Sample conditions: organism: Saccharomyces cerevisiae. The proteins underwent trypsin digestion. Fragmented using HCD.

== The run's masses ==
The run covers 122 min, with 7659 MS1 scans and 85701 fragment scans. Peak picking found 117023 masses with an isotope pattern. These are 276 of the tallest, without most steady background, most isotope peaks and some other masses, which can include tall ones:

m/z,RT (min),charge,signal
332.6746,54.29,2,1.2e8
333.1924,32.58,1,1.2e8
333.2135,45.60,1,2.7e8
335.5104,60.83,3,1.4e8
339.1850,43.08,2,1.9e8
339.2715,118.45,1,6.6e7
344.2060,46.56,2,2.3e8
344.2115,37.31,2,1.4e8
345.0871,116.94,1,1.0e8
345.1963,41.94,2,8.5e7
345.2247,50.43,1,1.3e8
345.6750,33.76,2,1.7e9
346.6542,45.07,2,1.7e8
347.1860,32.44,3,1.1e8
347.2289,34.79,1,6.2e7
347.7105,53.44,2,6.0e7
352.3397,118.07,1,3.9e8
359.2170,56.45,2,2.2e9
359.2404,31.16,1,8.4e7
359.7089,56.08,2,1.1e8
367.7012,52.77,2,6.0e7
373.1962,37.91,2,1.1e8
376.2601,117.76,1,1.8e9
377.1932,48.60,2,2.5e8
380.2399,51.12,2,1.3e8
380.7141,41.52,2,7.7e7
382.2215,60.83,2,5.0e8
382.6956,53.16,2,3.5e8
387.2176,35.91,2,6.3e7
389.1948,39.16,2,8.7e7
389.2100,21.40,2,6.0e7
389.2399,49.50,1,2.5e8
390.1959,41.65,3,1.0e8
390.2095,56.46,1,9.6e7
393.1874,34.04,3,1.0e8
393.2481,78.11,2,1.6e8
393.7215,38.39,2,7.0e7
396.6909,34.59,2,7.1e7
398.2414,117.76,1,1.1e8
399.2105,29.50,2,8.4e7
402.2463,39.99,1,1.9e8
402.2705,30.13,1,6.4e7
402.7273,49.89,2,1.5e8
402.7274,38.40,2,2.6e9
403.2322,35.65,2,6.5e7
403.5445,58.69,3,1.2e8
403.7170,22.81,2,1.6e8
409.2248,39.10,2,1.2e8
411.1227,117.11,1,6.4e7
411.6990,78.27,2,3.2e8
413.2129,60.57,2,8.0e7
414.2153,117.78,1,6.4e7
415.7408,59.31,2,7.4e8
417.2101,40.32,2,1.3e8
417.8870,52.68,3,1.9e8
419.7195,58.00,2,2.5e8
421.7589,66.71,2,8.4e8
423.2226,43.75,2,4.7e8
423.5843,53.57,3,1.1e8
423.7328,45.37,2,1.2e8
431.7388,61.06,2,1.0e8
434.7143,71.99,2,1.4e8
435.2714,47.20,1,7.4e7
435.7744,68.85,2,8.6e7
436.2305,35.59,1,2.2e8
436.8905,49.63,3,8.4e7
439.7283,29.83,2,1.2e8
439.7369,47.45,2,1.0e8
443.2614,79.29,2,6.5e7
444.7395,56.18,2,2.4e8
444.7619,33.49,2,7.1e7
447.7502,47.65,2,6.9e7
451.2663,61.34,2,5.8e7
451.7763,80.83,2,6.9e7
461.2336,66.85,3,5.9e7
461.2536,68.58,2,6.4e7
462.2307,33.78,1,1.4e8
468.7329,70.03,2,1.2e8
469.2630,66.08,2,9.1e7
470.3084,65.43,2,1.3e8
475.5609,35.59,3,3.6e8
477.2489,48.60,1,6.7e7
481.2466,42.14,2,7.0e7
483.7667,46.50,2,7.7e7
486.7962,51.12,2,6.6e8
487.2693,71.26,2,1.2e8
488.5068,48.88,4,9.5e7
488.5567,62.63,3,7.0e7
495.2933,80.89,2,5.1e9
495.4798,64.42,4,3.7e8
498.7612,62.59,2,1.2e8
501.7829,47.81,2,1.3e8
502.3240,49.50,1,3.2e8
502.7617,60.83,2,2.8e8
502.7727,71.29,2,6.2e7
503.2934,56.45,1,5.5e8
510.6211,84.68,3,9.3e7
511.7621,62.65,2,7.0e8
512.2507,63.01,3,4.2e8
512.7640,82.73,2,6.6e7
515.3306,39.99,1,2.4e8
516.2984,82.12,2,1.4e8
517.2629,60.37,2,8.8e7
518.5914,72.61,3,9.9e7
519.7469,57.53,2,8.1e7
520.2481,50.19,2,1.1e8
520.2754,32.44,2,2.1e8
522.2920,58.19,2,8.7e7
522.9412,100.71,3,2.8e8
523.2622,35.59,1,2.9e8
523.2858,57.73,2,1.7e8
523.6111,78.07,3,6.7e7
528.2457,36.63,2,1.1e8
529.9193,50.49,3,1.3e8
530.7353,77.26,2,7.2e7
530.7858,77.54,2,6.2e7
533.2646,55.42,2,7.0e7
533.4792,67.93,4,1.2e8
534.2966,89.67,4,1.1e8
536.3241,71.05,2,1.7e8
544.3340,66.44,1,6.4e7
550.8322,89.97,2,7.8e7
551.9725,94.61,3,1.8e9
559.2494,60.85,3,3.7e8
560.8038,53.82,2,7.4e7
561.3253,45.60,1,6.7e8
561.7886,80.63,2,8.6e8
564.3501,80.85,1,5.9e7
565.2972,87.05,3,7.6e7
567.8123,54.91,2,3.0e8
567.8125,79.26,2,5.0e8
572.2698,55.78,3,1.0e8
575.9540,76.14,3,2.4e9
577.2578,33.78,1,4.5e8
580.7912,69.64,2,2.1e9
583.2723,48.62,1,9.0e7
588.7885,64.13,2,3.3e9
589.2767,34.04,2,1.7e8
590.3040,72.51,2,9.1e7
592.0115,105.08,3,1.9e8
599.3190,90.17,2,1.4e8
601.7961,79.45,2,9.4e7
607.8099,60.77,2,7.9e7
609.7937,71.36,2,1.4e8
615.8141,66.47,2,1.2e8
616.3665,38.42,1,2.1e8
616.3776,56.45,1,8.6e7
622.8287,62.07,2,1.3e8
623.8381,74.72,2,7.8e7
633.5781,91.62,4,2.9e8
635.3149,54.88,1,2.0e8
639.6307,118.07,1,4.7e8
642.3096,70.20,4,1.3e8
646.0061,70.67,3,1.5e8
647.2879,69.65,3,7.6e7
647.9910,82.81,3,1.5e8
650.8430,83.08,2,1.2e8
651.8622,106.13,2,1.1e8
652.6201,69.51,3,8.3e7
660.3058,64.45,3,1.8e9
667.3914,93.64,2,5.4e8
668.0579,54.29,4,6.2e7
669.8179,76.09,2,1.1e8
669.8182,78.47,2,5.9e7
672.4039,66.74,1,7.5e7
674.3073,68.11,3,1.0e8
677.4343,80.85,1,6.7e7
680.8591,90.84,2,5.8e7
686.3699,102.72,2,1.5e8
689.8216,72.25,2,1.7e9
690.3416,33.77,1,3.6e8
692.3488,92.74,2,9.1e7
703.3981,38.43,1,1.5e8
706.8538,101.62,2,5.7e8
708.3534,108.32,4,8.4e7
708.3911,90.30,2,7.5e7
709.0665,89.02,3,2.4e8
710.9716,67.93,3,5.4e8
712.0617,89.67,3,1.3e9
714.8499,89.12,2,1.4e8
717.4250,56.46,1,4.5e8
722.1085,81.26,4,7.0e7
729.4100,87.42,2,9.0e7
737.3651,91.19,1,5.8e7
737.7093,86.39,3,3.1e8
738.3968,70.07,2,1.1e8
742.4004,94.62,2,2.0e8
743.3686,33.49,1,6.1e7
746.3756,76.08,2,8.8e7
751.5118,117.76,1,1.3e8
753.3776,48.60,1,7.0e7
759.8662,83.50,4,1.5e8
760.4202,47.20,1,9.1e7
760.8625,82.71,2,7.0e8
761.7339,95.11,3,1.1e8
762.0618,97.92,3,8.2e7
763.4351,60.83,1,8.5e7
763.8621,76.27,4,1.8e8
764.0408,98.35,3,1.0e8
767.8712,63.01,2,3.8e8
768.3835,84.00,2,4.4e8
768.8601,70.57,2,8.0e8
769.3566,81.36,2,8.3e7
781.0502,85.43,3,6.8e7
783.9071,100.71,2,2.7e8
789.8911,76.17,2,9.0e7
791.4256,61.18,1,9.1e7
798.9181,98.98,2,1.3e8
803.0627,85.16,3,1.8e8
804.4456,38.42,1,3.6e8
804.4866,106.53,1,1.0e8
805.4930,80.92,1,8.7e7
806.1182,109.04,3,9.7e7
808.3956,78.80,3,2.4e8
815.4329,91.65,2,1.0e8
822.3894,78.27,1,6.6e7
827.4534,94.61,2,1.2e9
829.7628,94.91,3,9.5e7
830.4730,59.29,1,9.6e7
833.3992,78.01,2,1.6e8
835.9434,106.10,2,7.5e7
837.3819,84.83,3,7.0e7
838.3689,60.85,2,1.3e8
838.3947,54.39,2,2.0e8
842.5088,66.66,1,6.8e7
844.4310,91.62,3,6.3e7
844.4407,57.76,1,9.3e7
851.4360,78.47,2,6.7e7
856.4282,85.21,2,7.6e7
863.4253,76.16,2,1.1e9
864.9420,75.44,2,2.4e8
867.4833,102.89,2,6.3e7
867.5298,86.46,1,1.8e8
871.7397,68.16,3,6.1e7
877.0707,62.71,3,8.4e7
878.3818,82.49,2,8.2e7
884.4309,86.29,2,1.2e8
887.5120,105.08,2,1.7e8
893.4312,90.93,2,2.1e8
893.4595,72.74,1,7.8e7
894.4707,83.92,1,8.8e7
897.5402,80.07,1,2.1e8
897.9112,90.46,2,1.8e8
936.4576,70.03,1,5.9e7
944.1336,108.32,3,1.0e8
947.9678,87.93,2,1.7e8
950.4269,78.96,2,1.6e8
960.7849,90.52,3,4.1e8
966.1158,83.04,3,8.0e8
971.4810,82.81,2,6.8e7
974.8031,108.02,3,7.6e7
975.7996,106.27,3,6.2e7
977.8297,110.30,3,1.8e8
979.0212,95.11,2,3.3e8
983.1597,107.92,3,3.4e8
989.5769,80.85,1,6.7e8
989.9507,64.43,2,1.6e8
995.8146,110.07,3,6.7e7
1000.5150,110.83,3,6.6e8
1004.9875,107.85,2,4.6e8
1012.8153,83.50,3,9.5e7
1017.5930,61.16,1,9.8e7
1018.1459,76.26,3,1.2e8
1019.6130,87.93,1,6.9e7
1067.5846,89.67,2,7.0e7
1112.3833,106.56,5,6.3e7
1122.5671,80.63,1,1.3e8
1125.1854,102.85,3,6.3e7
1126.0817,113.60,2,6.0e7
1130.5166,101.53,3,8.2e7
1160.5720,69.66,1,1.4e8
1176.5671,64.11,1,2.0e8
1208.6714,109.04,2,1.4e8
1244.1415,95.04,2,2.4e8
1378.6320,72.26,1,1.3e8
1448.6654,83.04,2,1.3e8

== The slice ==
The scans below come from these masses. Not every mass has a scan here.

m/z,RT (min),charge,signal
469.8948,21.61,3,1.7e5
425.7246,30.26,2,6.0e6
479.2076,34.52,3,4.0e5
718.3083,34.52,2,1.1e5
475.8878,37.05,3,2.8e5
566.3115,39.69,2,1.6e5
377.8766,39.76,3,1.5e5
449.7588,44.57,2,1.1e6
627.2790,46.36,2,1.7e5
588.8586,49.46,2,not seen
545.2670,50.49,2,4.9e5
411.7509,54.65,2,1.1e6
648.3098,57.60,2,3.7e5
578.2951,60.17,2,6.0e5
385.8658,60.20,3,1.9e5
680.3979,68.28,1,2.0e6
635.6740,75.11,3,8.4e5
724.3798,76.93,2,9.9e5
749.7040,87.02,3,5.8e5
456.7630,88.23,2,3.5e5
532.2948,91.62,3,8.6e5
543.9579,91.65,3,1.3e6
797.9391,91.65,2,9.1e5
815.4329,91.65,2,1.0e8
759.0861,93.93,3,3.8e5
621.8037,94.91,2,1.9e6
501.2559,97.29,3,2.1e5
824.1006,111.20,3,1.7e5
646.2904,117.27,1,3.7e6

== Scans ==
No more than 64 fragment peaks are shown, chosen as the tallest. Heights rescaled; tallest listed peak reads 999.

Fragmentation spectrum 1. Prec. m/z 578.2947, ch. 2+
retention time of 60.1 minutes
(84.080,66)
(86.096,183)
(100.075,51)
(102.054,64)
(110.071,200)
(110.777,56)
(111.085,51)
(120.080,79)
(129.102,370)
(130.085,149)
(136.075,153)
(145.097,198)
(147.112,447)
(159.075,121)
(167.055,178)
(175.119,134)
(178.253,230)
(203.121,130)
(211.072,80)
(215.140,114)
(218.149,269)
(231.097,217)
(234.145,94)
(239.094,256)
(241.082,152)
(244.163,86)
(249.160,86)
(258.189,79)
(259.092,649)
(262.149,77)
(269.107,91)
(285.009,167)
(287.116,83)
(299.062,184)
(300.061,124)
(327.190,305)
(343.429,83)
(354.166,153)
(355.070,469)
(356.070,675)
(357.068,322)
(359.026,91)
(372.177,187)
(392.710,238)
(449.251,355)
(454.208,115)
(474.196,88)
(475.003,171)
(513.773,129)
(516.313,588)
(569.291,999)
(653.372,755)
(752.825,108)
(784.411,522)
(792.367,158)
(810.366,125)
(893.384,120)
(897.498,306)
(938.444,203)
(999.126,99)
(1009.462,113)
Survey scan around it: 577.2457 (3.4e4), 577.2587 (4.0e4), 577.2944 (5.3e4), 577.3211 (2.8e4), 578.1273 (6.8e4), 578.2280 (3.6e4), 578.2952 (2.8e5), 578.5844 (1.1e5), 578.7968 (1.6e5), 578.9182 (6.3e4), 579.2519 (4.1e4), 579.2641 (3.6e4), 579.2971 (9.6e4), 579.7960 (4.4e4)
Sequence: EEIMHGLQAK [secure, 99%]
Assignments: 569.29 [prec-H2O++], 653.37 [y6], 259.09 [b2], 516.31 [y5], 784.41 [y7], 147.11 [y1], 129.10 [y1-H2O], 449.25 [y8++], 897.50 [y8], 327.19 [y6++], 218.15 [y2], 392.71 [y7++], 231.10 [a2], 938.44 [b8], 110.07 [H immonium], 372.18 [b3], 86.10 [L/I immonium], 792.37 [b7-H2O], 354.17 [b3-H2O], 241.08 [b2-H2O], 130.09 [y1-NH3], 513.77 [y9++], 269.11 [int(MH)], 84.08 [K-NH3 immonium], 102.05 [a1]

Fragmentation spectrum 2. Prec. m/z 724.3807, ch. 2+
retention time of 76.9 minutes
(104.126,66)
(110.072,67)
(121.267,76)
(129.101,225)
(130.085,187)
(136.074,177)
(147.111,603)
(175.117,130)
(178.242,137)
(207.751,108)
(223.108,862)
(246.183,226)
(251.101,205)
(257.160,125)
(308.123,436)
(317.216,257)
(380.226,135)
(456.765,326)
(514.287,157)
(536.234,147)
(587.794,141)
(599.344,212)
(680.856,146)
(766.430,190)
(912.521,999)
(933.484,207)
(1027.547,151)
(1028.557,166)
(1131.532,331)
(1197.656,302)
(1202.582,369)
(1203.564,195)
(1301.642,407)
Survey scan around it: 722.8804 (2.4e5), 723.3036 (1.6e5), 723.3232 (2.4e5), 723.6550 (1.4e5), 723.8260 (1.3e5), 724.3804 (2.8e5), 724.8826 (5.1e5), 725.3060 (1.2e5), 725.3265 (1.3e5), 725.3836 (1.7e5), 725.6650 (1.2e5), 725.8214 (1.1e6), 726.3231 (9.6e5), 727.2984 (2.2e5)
Sequence: SYGLDPNRIDAVK [secure, 99%]
Assignments: 912.52 [y8], 223.11 [a2], 147.11 [y1], 308.12 [b3], 1301.64 [b12], 1202.58 [b11], 1131.53 [b10], 456.77 [y8++], 1197.66 [y11], 317.22 [y3], 246.18 [y2], 129.10 [y1-H2O], 251.10 [b2], 130.09 [y1-NH3], 136.07 [Y immonium], 1028.56 [y9 isotope], 514.29 [y9++], 1027.55 [y9], 536.23 [b5], 680.86 [y12++]

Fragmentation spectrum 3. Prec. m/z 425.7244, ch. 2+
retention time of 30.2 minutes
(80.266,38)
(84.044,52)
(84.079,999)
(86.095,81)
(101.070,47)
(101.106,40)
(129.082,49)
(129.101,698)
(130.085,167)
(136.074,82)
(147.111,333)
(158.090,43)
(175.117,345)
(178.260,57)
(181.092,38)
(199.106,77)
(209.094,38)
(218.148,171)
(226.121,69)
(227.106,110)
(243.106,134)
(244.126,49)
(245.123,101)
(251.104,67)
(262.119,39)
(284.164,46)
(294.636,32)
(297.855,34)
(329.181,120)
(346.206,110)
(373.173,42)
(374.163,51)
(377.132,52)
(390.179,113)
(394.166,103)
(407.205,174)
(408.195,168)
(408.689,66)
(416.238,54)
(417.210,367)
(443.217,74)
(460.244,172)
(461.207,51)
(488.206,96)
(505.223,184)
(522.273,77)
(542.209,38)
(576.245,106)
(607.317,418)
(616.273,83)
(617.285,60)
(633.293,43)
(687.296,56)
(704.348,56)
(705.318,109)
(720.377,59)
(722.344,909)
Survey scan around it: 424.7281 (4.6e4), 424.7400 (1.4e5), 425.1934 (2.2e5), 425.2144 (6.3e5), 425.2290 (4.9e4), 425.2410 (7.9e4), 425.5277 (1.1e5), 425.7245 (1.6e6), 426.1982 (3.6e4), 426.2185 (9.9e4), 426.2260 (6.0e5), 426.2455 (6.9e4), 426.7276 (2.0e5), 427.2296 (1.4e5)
Sequence: KDFNQAK [secure, 99%]
Assignments: 84.08 [K-NH3 immonium], 722.34 [y6], 129.10 [y1-H2O], 607.32 [y5], 417.21 [prec-NH3++], 147.11 [y1], 460.24 [y4], 218.15 [y2], 130.09 [y1-NH3], 243.11 [int(NQ)], 329.18 [y3-NH3], 346.21 [y3], 227.11 [b2-NH3], 705.32 [y6-NH3], 488.21 [b4-NH3], 616.27 [b5-NH3], 443.22 [y4-NH3], 226.12 [b2-H2O], 687.30 [b6-NH3], 704.35 [b6], 84.04 [Q-NH3 immonium], 461.21 [int(FNQA)], 374.16 [b3-NH3], 244.13 [b2], 101.07 [Q immonium], 633.29 [b5], 101.11 [a1], 262.12 [int(FN)]

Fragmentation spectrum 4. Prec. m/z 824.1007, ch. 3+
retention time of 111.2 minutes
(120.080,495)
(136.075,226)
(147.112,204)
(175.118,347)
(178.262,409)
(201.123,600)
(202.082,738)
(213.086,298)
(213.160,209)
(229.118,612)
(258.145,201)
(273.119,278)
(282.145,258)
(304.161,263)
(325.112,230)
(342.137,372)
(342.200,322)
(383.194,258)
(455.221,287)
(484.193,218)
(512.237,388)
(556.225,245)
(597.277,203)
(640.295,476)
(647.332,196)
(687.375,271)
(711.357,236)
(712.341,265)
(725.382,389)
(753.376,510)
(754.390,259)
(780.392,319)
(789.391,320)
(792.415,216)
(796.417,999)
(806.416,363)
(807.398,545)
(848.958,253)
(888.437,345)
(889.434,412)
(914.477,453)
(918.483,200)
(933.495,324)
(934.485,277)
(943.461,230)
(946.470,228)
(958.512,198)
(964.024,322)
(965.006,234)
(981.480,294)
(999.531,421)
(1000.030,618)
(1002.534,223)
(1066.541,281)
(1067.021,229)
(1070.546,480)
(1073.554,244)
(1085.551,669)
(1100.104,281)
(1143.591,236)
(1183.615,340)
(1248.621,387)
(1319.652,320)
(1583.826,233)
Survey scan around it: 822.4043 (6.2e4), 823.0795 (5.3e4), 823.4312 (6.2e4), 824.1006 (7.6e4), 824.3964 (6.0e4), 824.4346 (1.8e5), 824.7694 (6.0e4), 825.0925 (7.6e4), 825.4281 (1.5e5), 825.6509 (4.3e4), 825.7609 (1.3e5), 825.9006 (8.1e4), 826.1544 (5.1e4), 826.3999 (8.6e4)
Sequence: SNASLAVMLASEILHTSNILEEK [secure, 99%]
Assignments: 202.08 [b2], 1000.03 [y18++ isotope], 1070.55 [y9], 914.48 [y16++], 999.53 [y18++], 342.14 [b4-H2O], 933.50 [y8], 455.22 [b5-H2O], 273.12 [b3], 848.96 [y15++], 1583.83 [y14], 792.42 [y14++], 147.11 [y1], 258.15 [y2-H2O]

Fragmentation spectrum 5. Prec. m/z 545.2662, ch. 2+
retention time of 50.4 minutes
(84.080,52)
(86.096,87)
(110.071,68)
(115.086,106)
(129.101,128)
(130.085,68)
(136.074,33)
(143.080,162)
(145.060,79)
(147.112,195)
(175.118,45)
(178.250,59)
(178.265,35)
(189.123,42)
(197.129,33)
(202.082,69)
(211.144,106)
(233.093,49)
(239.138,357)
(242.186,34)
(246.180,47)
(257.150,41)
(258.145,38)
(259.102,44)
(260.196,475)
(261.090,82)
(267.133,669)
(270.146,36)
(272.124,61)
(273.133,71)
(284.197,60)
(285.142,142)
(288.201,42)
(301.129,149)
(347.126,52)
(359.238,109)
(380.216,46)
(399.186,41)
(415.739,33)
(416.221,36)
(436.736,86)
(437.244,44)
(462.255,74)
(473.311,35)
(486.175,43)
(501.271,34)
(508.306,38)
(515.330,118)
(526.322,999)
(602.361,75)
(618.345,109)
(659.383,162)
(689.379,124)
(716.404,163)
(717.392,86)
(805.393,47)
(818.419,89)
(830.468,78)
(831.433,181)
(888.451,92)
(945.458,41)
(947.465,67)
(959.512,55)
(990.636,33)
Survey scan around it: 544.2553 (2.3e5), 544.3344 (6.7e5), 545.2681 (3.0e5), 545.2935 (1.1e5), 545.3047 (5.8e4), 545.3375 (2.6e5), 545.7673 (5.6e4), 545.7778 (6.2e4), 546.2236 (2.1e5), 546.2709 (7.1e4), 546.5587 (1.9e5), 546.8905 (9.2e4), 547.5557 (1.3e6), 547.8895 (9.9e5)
Sequence: SGGGN[Deamidated]GGSGVAIR [secure, 99%]
Assignments: 831.43 [y9], 716.40 [y8], 659.38 [y7], 515.33 [y5], 359.24 [y3], 888.45 [y10], 86.10 [L/I immonium], 145.06 [b2], 602.36 [y6], 202.08 [b3], 175.12 [y1], 259.10 [b4], 288.20 [y2], 416.22 [y9++]

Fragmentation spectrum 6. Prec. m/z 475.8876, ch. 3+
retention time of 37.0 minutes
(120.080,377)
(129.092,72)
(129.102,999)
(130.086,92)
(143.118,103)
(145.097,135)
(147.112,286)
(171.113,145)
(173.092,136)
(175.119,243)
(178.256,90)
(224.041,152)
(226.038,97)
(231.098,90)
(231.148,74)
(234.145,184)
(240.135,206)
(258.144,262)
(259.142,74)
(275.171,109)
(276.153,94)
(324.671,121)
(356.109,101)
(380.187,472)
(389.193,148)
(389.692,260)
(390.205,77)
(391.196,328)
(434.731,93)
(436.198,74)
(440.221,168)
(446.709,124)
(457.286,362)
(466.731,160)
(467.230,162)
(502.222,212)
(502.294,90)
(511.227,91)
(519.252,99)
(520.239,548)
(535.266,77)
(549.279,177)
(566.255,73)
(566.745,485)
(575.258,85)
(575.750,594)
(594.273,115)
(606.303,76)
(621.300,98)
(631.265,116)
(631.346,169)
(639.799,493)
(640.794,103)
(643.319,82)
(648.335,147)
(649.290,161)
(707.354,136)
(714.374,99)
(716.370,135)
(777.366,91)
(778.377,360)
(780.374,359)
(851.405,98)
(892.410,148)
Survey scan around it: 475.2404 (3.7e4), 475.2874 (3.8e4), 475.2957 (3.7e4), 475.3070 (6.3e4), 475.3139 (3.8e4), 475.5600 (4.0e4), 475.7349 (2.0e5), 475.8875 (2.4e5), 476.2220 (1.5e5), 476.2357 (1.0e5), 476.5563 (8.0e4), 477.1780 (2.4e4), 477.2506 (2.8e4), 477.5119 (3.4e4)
Sequence: FKEEDEKESQ[Deamidated]R [secure, 98%]
Assignments: 575.75 [y9++], 520.24 [y4], 639.80 [y10++], 566.75 [y9-H2O++], 380.19 [y6-H2O++], 120.08 [F immonium], 391.20 [y3], 258.14 [int(KE)], 175.12 [y1], 240.14 [int(KE-H2O)], 649.29 [b5], 389.19 [y6++], 892.41 [y7], 648.34 [y5], 446.71 [y7++], 324.67 [y5++], 511.23 [y8++]

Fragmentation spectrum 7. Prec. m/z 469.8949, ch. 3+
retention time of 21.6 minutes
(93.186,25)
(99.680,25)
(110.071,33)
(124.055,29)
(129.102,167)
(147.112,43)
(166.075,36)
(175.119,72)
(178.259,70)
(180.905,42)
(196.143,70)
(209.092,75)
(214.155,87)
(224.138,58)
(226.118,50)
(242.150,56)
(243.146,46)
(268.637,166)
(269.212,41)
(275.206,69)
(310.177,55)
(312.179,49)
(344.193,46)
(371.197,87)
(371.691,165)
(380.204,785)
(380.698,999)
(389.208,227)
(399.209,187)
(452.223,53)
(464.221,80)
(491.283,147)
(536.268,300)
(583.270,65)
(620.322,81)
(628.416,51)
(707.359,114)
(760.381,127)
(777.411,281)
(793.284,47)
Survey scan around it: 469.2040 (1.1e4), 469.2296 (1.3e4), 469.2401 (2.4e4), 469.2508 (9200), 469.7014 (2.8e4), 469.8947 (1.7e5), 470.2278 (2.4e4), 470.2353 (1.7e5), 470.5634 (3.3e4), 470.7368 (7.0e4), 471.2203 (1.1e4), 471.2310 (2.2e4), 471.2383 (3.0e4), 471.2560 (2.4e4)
Sequence: NKTENNSESEKK [probable, 90%]
Assignments: 129.10 [y1-H2O], 491.28 [y4], 707.36 [y6], 620.32 [y5], 464.22 [prec-NH3+++], 275.21 [y2], 583.27 [y10++], 226.12 [b2-NH3], 243.15 [b2], 344.19 [b3], 147.11 [y1]

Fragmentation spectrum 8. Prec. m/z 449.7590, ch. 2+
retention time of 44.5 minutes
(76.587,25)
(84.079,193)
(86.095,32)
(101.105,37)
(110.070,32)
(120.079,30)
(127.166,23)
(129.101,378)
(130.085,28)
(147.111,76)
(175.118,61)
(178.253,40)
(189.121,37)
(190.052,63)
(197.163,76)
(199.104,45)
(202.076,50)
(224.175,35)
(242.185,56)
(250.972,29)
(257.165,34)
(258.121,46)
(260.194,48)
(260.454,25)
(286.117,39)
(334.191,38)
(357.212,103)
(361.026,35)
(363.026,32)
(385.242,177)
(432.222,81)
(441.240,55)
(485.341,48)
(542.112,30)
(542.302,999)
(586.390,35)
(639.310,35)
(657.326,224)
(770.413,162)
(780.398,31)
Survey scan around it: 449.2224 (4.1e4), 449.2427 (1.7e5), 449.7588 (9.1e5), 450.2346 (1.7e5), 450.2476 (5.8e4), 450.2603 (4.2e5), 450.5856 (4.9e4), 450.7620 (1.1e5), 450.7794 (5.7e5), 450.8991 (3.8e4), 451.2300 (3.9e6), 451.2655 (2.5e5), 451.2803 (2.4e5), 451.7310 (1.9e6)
Sequence: KLDPNVGR [secure, 99%]
Assignments: 542.30 [y5], 657.33 [y6], 84.08 [K-NH3 immonium], 770.41 [y7], 357.21 [b3], 175.12 [y1], 242.19 [b2], 441.24 [prec-NH3++], 334.19 [b6++], 101.11 [a1], 224.18 [b2-H2O], 86.10 [L/I immonium]

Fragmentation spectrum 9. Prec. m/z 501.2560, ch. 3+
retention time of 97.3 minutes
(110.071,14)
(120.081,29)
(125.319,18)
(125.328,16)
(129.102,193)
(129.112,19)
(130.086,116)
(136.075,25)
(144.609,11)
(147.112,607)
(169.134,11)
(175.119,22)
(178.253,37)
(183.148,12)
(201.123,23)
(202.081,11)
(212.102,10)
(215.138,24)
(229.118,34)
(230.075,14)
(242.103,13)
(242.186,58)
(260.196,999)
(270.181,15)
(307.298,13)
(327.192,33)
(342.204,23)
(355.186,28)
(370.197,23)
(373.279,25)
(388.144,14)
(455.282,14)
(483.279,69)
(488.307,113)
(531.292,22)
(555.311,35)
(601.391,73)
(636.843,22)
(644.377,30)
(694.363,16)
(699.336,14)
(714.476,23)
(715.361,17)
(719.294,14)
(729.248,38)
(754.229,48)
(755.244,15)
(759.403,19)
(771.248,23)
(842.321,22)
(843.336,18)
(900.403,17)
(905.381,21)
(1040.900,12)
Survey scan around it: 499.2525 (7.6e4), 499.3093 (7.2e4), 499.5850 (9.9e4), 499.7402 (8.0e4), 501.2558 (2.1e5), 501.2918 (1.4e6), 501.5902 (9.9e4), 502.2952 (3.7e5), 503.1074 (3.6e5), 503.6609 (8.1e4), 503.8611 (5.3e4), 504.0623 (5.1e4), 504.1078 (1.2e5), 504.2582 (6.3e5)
Sequence: NDYHEELLDILK [secure, 99%]
Assignments: 260.20 [y2], 147.11 [y1], 129.10 [y1-H2O], 130.09 [y1-NH3], 488.31 [y4], 601.39 [y5], 242.19 [y2-H2O], 555.31 [y9++], 229.12 [int(LD)], 136.08 [Y immonium], 373.28 [y3], 714.48 [y6], 201.12 [int(LD-CO)], 342.20 [int(LLD)], 771.25 [b6-NH3], 636.84 [y10++], 694.36 [y11++], 455.28 [int(LLDI)], 110.07 [H immonium], 230.08 [b2], 202.08 [a2]

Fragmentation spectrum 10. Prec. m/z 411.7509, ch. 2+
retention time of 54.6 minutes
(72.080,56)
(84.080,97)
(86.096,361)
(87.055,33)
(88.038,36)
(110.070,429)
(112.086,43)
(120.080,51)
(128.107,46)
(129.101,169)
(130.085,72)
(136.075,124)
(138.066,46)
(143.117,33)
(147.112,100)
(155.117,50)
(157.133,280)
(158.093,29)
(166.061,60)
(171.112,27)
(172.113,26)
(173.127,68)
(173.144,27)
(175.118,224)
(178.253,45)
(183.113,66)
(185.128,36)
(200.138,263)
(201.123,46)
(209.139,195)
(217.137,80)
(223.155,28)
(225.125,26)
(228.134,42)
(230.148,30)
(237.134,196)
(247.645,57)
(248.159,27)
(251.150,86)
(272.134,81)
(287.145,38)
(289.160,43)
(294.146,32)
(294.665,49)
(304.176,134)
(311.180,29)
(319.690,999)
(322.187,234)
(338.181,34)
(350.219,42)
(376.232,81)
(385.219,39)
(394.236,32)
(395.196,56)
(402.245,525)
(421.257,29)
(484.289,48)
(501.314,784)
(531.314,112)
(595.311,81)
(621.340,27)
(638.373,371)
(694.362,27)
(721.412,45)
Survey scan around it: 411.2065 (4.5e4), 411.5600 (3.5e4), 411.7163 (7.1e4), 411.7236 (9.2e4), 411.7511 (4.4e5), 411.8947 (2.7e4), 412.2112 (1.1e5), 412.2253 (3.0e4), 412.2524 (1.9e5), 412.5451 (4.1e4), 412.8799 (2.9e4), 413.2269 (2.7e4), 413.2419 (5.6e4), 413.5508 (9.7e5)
Sequence: ALHVLNR [secure, 99%]
Assignments: 319.69 [y5++], 501.31 [y4], 402.25 [y3], 110.07 [H immonium], 638.37 [y5], 86.10 [L/I immonium], 157.13 [a2], 200.14 [int(LN-CO)], 322.19 [b3], 175.12 [y1], 237.13 [int(HV)], 209.14 [int(HV-CO)], 304.18 [b3-H2O], 251.15 [int(LH)], 272.13 [y2-NH3], 376.23 [y6++], 72.08 [V immonium], 484.29 [y4-NH3], 112.09 [R-NH3 immonium], 289.16 [y2], 350.22 [int(LHV)], 228.13 [int(LN)], 385.22 [y3-NH3], 185.13 [b2], 87.06 [N immonium], 421.26 [b4], 158.09 [y1-NH3], 311.18 [y5-NH3++], 223.16 [int(LH-CO)], 621.34 [y5-NH3]

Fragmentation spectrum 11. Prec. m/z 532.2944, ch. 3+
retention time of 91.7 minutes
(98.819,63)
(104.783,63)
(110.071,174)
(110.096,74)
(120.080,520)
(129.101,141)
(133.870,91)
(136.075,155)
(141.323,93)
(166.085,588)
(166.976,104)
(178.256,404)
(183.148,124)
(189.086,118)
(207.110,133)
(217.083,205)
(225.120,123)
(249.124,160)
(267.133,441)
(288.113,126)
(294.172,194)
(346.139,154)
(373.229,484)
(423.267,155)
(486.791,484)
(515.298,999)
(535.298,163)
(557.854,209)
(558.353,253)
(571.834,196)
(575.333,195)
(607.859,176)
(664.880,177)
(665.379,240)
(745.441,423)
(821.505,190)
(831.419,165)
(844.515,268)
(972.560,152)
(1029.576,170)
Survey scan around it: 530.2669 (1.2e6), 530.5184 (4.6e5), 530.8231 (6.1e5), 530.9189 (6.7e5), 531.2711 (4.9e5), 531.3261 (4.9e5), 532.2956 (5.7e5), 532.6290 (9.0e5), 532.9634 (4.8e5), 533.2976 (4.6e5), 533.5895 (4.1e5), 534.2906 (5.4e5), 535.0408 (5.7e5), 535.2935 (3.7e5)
Sequence: HRPIALGVQGLADTF [secure, 99%]
Assignments: 515.30 [b10++], 166.09 [y1], 120.08 [F immonium], 373.23 [b7++], 486.79 [b9++], 267.13 [y2], 745.44 [b7], 844.52 [b8], 665.38 [b13++ isotope], 571.83 [b11++], 575.33 [b5], 294.17 [b2], 664.88 [b13++], 110.07 [H immonium], 1029.58 [b10], 249.12 [y2-H2O], 972.56 [b9]

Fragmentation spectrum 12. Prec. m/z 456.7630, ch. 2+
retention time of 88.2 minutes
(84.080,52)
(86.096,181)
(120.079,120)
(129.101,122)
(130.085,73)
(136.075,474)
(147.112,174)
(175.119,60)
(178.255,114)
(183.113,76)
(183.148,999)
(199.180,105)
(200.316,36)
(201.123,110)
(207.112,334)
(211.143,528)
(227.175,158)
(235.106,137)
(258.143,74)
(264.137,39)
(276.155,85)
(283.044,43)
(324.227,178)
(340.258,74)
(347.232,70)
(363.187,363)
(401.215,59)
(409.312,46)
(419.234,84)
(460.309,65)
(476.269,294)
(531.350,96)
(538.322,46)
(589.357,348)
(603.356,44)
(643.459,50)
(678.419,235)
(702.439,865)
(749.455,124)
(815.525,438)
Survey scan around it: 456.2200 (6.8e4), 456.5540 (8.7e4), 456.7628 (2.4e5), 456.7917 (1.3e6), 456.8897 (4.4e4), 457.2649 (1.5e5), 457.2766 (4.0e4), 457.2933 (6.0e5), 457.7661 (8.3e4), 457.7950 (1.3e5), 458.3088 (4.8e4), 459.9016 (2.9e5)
Sequence: YAFAISIK [secure, 99%]
Assignments: 136.08 [Y immonium], 207.11 [a2], 678.42 [y6], 86.10 [L/I immonium], 147.11 [y1], 235.11 [b2], 749.46 [y7], 129.10 [y1-H2O], 120.08 [F immonium], 531.35 [y5], 130.09 [y1-NH3], 347.23 [y3], 460.31 [y4], 84.08 [K-NH3 immonium]

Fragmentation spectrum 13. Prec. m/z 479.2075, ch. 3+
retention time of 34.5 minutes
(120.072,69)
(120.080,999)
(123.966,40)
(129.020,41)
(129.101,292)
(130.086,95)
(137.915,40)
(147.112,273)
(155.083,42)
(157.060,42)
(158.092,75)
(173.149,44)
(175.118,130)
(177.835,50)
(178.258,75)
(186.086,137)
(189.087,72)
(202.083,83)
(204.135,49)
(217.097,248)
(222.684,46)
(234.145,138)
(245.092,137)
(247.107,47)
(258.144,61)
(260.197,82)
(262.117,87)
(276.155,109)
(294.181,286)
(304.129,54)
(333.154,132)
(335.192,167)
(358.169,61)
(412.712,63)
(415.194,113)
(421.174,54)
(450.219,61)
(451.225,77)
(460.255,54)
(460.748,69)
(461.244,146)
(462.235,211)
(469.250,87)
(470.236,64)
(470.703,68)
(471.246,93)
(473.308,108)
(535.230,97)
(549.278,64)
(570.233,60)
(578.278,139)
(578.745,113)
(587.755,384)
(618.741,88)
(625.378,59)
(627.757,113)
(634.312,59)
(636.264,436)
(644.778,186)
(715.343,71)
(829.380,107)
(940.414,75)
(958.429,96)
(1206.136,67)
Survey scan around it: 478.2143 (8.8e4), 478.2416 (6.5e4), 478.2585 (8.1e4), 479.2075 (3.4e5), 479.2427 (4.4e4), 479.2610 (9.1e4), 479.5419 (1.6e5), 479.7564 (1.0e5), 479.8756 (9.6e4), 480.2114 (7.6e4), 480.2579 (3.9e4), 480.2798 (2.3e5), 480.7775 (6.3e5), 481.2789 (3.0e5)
Sequence: FNSEENHQDTSK [secure, 99%]
Assignments: 120.08 [F immonium], 636.26 [y11-NH3++], 587.76 [y10++], 129.10 [y1-H2O], 147.11 [y1], 217.10 [y4-NH3++], 644.78 [y11++], 335.19 [y3], 578.28 [y5], 234.15 [y2], 245.09 [b2-NH3], 415.19 [y7++], 578.75 [y10-H2O++], 829.38 [y7], 535.23 [y9-H2O++], 958.43 [y8], 130.09 [y1-NH3], 262.12 [b2], 202.08 [int(NS)], 940.41 [y8-H2O], 189.09 [int(TS)], 715.34 [y6], 470.70 [y8-H2O++], 450.22 [y4], 358.17 [y6++]

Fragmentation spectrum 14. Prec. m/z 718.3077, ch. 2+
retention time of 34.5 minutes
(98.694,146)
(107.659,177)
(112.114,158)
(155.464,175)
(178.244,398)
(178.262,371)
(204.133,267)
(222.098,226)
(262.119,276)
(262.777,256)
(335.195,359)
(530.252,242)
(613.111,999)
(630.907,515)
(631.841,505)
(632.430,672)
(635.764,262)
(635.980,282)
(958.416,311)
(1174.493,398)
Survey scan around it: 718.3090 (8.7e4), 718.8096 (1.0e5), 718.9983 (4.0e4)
The same neutral mass as scan 13, in a different charge state and at about the same time. Shared peaks include scan 13's b2, y3 and y8.
Sequence: FNSEENHQDTSK [probable, 90%]
Assignments: 1174.49 [y10], 335.20 [y3], 958.42 [y8], 262.12 [b2], 635.76 [y11-H2O++]

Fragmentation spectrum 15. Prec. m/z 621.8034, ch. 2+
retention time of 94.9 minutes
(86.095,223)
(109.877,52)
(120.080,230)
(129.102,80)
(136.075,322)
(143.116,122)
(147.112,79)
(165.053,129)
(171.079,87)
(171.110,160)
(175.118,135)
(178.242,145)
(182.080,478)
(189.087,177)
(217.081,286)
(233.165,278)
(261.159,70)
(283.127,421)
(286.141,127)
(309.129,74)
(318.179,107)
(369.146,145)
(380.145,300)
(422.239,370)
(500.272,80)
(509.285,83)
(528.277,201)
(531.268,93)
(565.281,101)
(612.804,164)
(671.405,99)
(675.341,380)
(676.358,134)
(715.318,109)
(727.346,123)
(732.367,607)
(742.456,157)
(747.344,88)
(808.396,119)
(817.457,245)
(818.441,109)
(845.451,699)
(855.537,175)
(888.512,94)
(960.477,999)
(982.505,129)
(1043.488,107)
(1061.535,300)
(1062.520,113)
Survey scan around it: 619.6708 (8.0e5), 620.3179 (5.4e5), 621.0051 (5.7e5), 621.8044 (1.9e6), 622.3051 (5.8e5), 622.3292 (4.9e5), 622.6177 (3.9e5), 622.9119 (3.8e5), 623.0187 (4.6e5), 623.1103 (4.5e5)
Sequence: REEIFGLDTY [secure, 99%]
Assignments: 960.48 [b8], 845.45 [b7], 732.37 [b6], 182.08 [y1], 283.13 [y2], 675.34 [b5], 136.08 [Y immonium], 380.15 [y3-H2O], 1061.54 [b9], 217.08 [int(DT)], 233.17 [int(IF-CO)], 817.46 [a7], 120.08 [F immonium], 86.10 [L/I immonium], 528.28 [b4], 189.09 [int(DT-CO)], 612.80 [prec-H2O++], 286.14 [int(GLD)], 715.32 [y6], 318.18 [int(IFG)], 531.27 [b9++], 261.16 [int(IF)]

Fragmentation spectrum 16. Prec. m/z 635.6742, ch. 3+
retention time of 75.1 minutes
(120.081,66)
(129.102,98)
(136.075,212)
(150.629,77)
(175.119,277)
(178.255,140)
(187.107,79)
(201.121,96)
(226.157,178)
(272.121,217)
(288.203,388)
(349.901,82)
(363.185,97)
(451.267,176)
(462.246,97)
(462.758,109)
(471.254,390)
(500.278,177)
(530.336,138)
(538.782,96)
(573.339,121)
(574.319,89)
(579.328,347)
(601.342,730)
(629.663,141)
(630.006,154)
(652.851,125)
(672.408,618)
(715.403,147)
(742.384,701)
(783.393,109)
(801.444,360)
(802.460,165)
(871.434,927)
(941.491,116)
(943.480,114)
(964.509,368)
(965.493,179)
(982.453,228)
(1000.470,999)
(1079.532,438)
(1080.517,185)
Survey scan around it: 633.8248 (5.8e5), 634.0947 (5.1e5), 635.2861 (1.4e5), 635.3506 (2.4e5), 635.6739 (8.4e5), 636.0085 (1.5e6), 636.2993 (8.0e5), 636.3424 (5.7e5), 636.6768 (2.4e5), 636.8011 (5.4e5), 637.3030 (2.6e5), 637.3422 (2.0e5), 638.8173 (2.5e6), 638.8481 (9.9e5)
Sequence: RITETPKDYEAAIELR [secure, 99%]
Assignments: 601.34 [b5], 672.41 [y6], 1079.53 [y9], 471.25 [b8++], 288.20 [y2], 964.51 [y8], 801.44 [y7], 175.12 [y1], 136.08 [Y immonium], 226.16 [int(PK)], 500.28 [b4], 630.01 [prec-NH3+++], 629.66 [prec-H2O+++], 530.34 [y4], 652.85 [y11++], 573.34 [a5], 941.49 [b8], 462.25 [b8-H2O++]
Apparently also in the isolation window: GDVEEYQYLR (2+), giving 451.27 [y3], 579.33 [y4], 742.38 [y5], 871.43 [y6], 1000.47 [y7]

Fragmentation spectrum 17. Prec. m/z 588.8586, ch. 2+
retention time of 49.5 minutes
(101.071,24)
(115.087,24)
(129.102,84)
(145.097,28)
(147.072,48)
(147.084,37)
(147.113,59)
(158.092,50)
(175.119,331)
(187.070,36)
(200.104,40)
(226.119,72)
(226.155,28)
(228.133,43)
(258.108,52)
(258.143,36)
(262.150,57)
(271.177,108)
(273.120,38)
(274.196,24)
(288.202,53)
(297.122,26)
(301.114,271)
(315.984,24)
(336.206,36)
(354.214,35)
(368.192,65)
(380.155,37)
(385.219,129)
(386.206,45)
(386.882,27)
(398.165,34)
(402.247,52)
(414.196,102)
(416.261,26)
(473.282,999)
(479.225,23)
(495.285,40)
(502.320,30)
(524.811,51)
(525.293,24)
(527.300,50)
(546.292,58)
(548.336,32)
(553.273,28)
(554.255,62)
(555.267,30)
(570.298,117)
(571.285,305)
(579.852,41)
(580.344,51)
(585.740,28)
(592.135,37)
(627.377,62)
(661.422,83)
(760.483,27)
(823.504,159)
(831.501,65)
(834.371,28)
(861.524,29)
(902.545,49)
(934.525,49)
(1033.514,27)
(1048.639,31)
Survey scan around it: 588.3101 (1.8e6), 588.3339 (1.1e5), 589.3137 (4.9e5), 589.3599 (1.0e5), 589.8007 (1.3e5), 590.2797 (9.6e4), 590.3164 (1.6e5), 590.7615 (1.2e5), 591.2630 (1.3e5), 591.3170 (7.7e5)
Sequence: KPQPVPLAAQK [secure, 99%]
Assignments: 823.50 [y8], 129.10 [y1-H2O], 627.38 [y6], 147.11 [y1], 524.81 [y10++], 580.34 [prec-NH3++], 902.55 [b9], 579.85 [prec-H2O++], 258.14 [y2-NH3], 336.21 [b3-H2O], 354.21 [b3], 226.16 [b2], 416.26 [b8++], 101.07 [Q immonium]

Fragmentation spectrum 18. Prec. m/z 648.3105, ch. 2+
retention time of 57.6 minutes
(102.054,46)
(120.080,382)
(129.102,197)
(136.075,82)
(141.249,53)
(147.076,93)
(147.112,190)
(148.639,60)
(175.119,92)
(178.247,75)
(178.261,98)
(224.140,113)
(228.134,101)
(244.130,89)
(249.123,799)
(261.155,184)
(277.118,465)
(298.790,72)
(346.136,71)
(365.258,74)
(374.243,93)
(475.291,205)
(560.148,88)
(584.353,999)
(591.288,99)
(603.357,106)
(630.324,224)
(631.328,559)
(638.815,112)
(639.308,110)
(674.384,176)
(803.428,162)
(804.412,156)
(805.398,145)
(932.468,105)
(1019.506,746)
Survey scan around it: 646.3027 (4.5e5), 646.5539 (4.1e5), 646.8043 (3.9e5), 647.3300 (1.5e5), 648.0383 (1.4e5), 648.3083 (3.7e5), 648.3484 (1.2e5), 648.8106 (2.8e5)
Sequence: FESEEAQTLNK [secure, 99%]
Assignments: 249.12 [a2], 1019.51 [y9], 277.12 [b2], 120.08 [F immonium], 475.29 [y4], 129.10 [y1-H2O], 147.11 [y1], 261.16 [y2], 674.38 [y6], 803.43 [y7], 639.31 [prec-H2O++], 603.36 [y5], 932.47 [y8], 228.13 [int(LN)], 374.24 [y3], 244.13 [y2-NH3], 346.14 [b3-H2O], 102.05 [E immonium]

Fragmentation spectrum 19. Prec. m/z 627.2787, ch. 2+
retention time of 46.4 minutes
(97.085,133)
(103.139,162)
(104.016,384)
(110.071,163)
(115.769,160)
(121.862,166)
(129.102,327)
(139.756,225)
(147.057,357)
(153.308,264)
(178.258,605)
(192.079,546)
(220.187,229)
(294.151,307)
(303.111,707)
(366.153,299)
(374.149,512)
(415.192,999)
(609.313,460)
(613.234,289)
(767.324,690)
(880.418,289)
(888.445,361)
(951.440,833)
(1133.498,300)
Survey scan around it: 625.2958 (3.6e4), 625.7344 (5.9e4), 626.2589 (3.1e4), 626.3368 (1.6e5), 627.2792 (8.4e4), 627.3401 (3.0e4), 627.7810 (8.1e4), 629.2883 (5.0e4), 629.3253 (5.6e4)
Sequence: C[+71.0371]QALTENEM[+15.9949]K [probable, 90%]
Assignments: 951.44 [y8], 303.11 [b2], 767.32 [y6], 374.15 [b3], 147.06 [a1], 129.10 [y1-H2O], 294.15 [y2], 880.42 [y7]

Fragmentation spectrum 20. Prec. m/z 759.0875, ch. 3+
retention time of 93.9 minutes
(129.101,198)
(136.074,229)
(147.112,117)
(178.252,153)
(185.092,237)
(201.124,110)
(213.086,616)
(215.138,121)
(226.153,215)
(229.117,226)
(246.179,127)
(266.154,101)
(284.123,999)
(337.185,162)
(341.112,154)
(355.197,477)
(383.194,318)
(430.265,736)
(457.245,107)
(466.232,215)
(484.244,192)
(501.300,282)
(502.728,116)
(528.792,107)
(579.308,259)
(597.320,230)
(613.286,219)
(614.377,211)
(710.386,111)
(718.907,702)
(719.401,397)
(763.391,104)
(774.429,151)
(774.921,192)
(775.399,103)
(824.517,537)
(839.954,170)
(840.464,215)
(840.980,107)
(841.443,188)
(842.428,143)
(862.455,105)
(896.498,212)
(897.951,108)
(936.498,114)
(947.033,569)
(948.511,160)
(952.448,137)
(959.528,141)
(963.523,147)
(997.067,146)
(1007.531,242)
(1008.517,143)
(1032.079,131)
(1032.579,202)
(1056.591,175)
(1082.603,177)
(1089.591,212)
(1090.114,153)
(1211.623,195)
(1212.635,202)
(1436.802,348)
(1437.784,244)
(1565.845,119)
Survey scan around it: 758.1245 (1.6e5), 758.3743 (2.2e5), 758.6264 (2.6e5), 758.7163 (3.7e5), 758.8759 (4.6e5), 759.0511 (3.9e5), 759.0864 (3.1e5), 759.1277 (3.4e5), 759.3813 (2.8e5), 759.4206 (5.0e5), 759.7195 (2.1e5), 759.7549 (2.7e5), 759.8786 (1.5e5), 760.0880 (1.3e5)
Sequence: PDAVTIIEPKEEEPILAPSVK [secure, 99%]
Assignments: 284.12 [b3], 430.27 [y4], 718.91 [y13++], 213.09 [b2], 947.03 [y17++], 824.52 [y8], 355.20 [a4], 1436.80 [y13], 383.19 [b4], 501.30 [y5], 579.31 [b6-H2O], 185.09 [a2], 597.32 [b6], 466.23 [b5-H2O], 226.15 [int(PK)], 1089.59 [y20++], 896.50 [y16++], 614.38 [y6], 1032.58 [y19++ isotope], 1212.64 [y11 isotope], 129.10 [y1-H2O], 1211.62 [y11], 484.24 [b5], 774.92 [y14-NH3++], 1082.60 [y10], 839.95 [y15++], 774.43 [y14-H2O++], 1032.08 [y19++], 246.18 [y2], 215.14 [int(TI)], 1565.85 [y14], 147.11 [y1], 936.50 [b9], 710.39 [y13-NH3++], 201.12 [int(VT)]

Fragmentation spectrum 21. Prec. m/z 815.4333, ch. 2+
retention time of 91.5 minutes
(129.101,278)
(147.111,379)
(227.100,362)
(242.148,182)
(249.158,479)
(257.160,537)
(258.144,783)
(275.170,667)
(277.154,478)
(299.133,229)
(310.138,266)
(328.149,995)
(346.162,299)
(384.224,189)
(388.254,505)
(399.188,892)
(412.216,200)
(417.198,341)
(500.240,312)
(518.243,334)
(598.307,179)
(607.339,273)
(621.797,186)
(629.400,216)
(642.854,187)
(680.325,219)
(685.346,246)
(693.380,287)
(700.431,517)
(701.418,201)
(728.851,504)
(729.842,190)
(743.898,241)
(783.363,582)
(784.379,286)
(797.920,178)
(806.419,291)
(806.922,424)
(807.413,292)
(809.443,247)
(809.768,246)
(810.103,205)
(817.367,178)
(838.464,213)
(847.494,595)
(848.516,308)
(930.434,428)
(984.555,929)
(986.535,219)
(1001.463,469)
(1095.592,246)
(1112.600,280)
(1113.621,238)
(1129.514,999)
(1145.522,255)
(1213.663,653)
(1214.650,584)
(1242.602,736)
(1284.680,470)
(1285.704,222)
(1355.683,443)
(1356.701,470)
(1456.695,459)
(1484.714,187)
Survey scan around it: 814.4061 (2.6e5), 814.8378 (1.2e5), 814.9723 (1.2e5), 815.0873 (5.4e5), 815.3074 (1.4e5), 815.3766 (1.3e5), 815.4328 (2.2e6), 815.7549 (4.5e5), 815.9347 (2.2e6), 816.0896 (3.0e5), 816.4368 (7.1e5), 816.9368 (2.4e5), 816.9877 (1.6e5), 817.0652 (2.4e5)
Sequence: [Acetyl]-TTTATQHFAQLLQK [secure, 99%]
Assignments: 1129.51 [b10], 328.15 [b3-H2O], 984.56 [y8], 399.19 [b4-H2O], 258.14 [y2-NH3], 1242.60 [b11], 275.17 [y2], 1213.66 [y10], 847.49 [y7], 783.36 [b7], 257.16 [y2-H2O], 700.43 [y6], 388.25 [y3], 1284.68 [y11], 1001.46 [b9], 1355.68 [b12], 930.43 [b8], 806.92 [prec-NH3++], 147.11 [y1], 227.10 [b2-H2O], 417.20 [b4], 518.24 [b5], 500.24 [b5-H2O], 346.16 [b3], 806.42 [prec-H2O++], 693.38 [y12++], 1112.60 [y9], 129.10 [y1-H2O], 607.34 [y10++], 1095.59 [y9-NH3], 743.90 [y13++], 629.40 [y5], 642.85 [y11++], 621.80 [b11++], 242.15 [int(QL)]

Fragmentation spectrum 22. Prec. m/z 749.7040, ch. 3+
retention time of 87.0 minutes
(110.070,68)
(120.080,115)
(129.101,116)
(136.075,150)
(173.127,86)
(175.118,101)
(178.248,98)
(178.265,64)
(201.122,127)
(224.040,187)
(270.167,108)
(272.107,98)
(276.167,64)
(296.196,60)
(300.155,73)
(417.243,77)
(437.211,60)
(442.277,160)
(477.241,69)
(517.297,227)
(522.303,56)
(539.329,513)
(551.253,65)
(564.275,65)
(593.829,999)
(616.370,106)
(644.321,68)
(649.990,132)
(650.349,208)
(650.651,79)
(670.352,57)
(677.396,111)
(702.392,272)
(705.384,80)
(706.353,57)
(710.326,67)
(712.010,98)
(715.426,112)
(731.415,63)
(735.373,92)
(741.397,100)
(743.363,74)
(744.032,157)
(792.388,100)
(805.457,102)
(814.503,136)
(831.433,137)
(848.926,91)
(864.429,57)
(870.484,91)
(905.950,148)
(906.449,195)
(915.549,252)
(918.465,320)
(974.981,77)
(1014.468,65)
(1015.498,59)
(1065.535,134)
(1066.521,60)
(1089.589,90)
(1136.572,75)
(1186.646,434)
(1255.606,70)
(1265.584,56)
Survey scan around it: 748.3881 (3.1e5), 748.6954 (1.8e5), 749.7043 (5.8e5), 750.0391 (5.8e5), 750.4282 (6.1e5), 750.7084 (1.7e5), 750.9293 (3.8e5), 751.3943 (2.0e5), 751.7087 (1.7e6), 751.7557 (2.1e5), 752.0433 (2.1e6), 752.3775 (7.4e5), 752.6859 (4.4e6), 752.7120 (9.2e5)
Sequence: LGEHNIYEIEGAEQFIDAAK [probable, 90%]
Assignments: 517.30 [y5], 906.45 [y16++ isotope], 744.03 [prec-NH3+++], 136.08 [Y immonium], 905.95 [y16++], 649.99 [y17+++], 201.12 [y2-NH3], 129.10 [y1-H2O], 120.08 [F immonium], 792.39 [y14++], 712.01 [y19+++], 848.93 [y15++], 300.16 [b3], 1255.61 [b11], 110.07 [H immonium], 551.25 [b5], 437.21 [b4], 1015.50 [b18++]

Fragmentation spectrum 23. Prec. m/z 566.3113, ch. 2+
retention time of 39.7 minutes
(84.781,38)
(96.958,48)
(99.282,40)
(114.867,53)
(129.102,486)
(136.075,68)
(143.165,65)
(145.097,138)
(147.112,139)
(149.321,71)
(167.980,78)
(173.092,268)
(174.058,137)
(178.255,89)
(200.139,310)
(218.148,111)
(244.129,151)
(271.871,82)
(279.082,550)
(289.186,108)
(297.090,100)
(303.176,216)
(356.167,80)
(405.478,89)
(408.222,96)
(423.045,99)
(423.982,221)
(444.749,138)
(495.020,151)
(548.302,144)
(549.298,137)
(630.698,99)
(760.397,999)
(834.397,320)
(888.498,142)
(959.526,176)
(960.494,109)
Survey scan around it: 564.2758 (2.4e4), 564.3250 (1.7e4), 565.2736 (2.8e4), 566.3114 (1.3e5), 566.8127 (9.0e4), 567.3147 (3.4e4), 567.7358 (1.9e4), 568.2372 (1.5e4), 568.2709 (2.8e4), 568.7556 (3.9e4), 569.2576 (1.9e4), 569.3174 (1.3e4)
Sequence: TAAKPNPYAAK [secure, 99%]
Assignments: 760.40 [y7], 129.10 [y1-H2O], 200.14 [y2-H2O], 173.09 [b2], 959.53 [y9], 244.13 [b3], 888.50 [y8], 147.11 [y1], 145.10 [a2], 444.75 [y8++], 549.30 [y5], 218.15 [y2], 289.19 [y3], 136.08 [Y immonium]

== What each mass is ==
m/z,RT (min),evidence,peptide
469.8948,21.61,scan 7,NKTENNSESEKK
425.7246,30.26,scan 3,KDFNQAK
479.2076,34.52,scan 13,FNSEENHQDTSK
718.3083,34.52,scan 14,FNSEENHQDTSK
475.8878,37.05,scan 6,FKEEDEKESQ[Deamidated]R
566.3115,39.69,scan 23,TAAKPNPYAAK
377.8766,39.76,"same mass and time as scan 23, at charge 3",TAAKPNPYAAK
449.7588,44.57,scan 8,KLDPNVGR
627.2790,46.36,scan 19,C[+71.0371]QALTENEM[+15.9949]K
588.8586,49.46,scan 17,KPQPVPLAAQK
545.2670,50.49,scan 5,SGGGN[Deamidated]GGSGVAIR
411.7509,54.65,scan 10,ALHVLNR
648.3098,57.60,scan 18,FESEEAQTLNK
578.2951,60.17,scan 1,EEIMHGLQAK
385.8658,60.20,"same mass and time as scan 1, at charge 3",EEIMHGLQAK
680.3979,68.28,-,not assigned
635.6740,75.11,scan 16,RITETPKDYEAAIELR
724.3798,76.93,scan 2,SYGLDPNRIDAVK
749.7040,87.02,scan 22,LGEHNIYEIEGAEQFIDAAK
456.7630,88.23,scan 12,YAFAISIK
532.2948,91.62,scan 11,HRPIALGVQGLADTF
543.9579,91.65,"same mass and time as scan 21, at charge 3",[Acetyl]-TTTATQHFAQLLQK
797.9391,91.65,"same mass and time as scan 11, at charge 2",HRPIALGVQGLADTF
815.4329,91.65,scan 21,[Acetyl]-TTTATQHFAQLLQK
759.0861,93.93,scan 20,PDAVTIIEPKEEEPILAPSVK
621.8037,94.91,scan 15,REEIFGLDTY
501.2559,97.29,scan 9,NDYHEELLDILK
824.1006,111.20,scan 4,SNASLAVMLASEILHTSNILEEK
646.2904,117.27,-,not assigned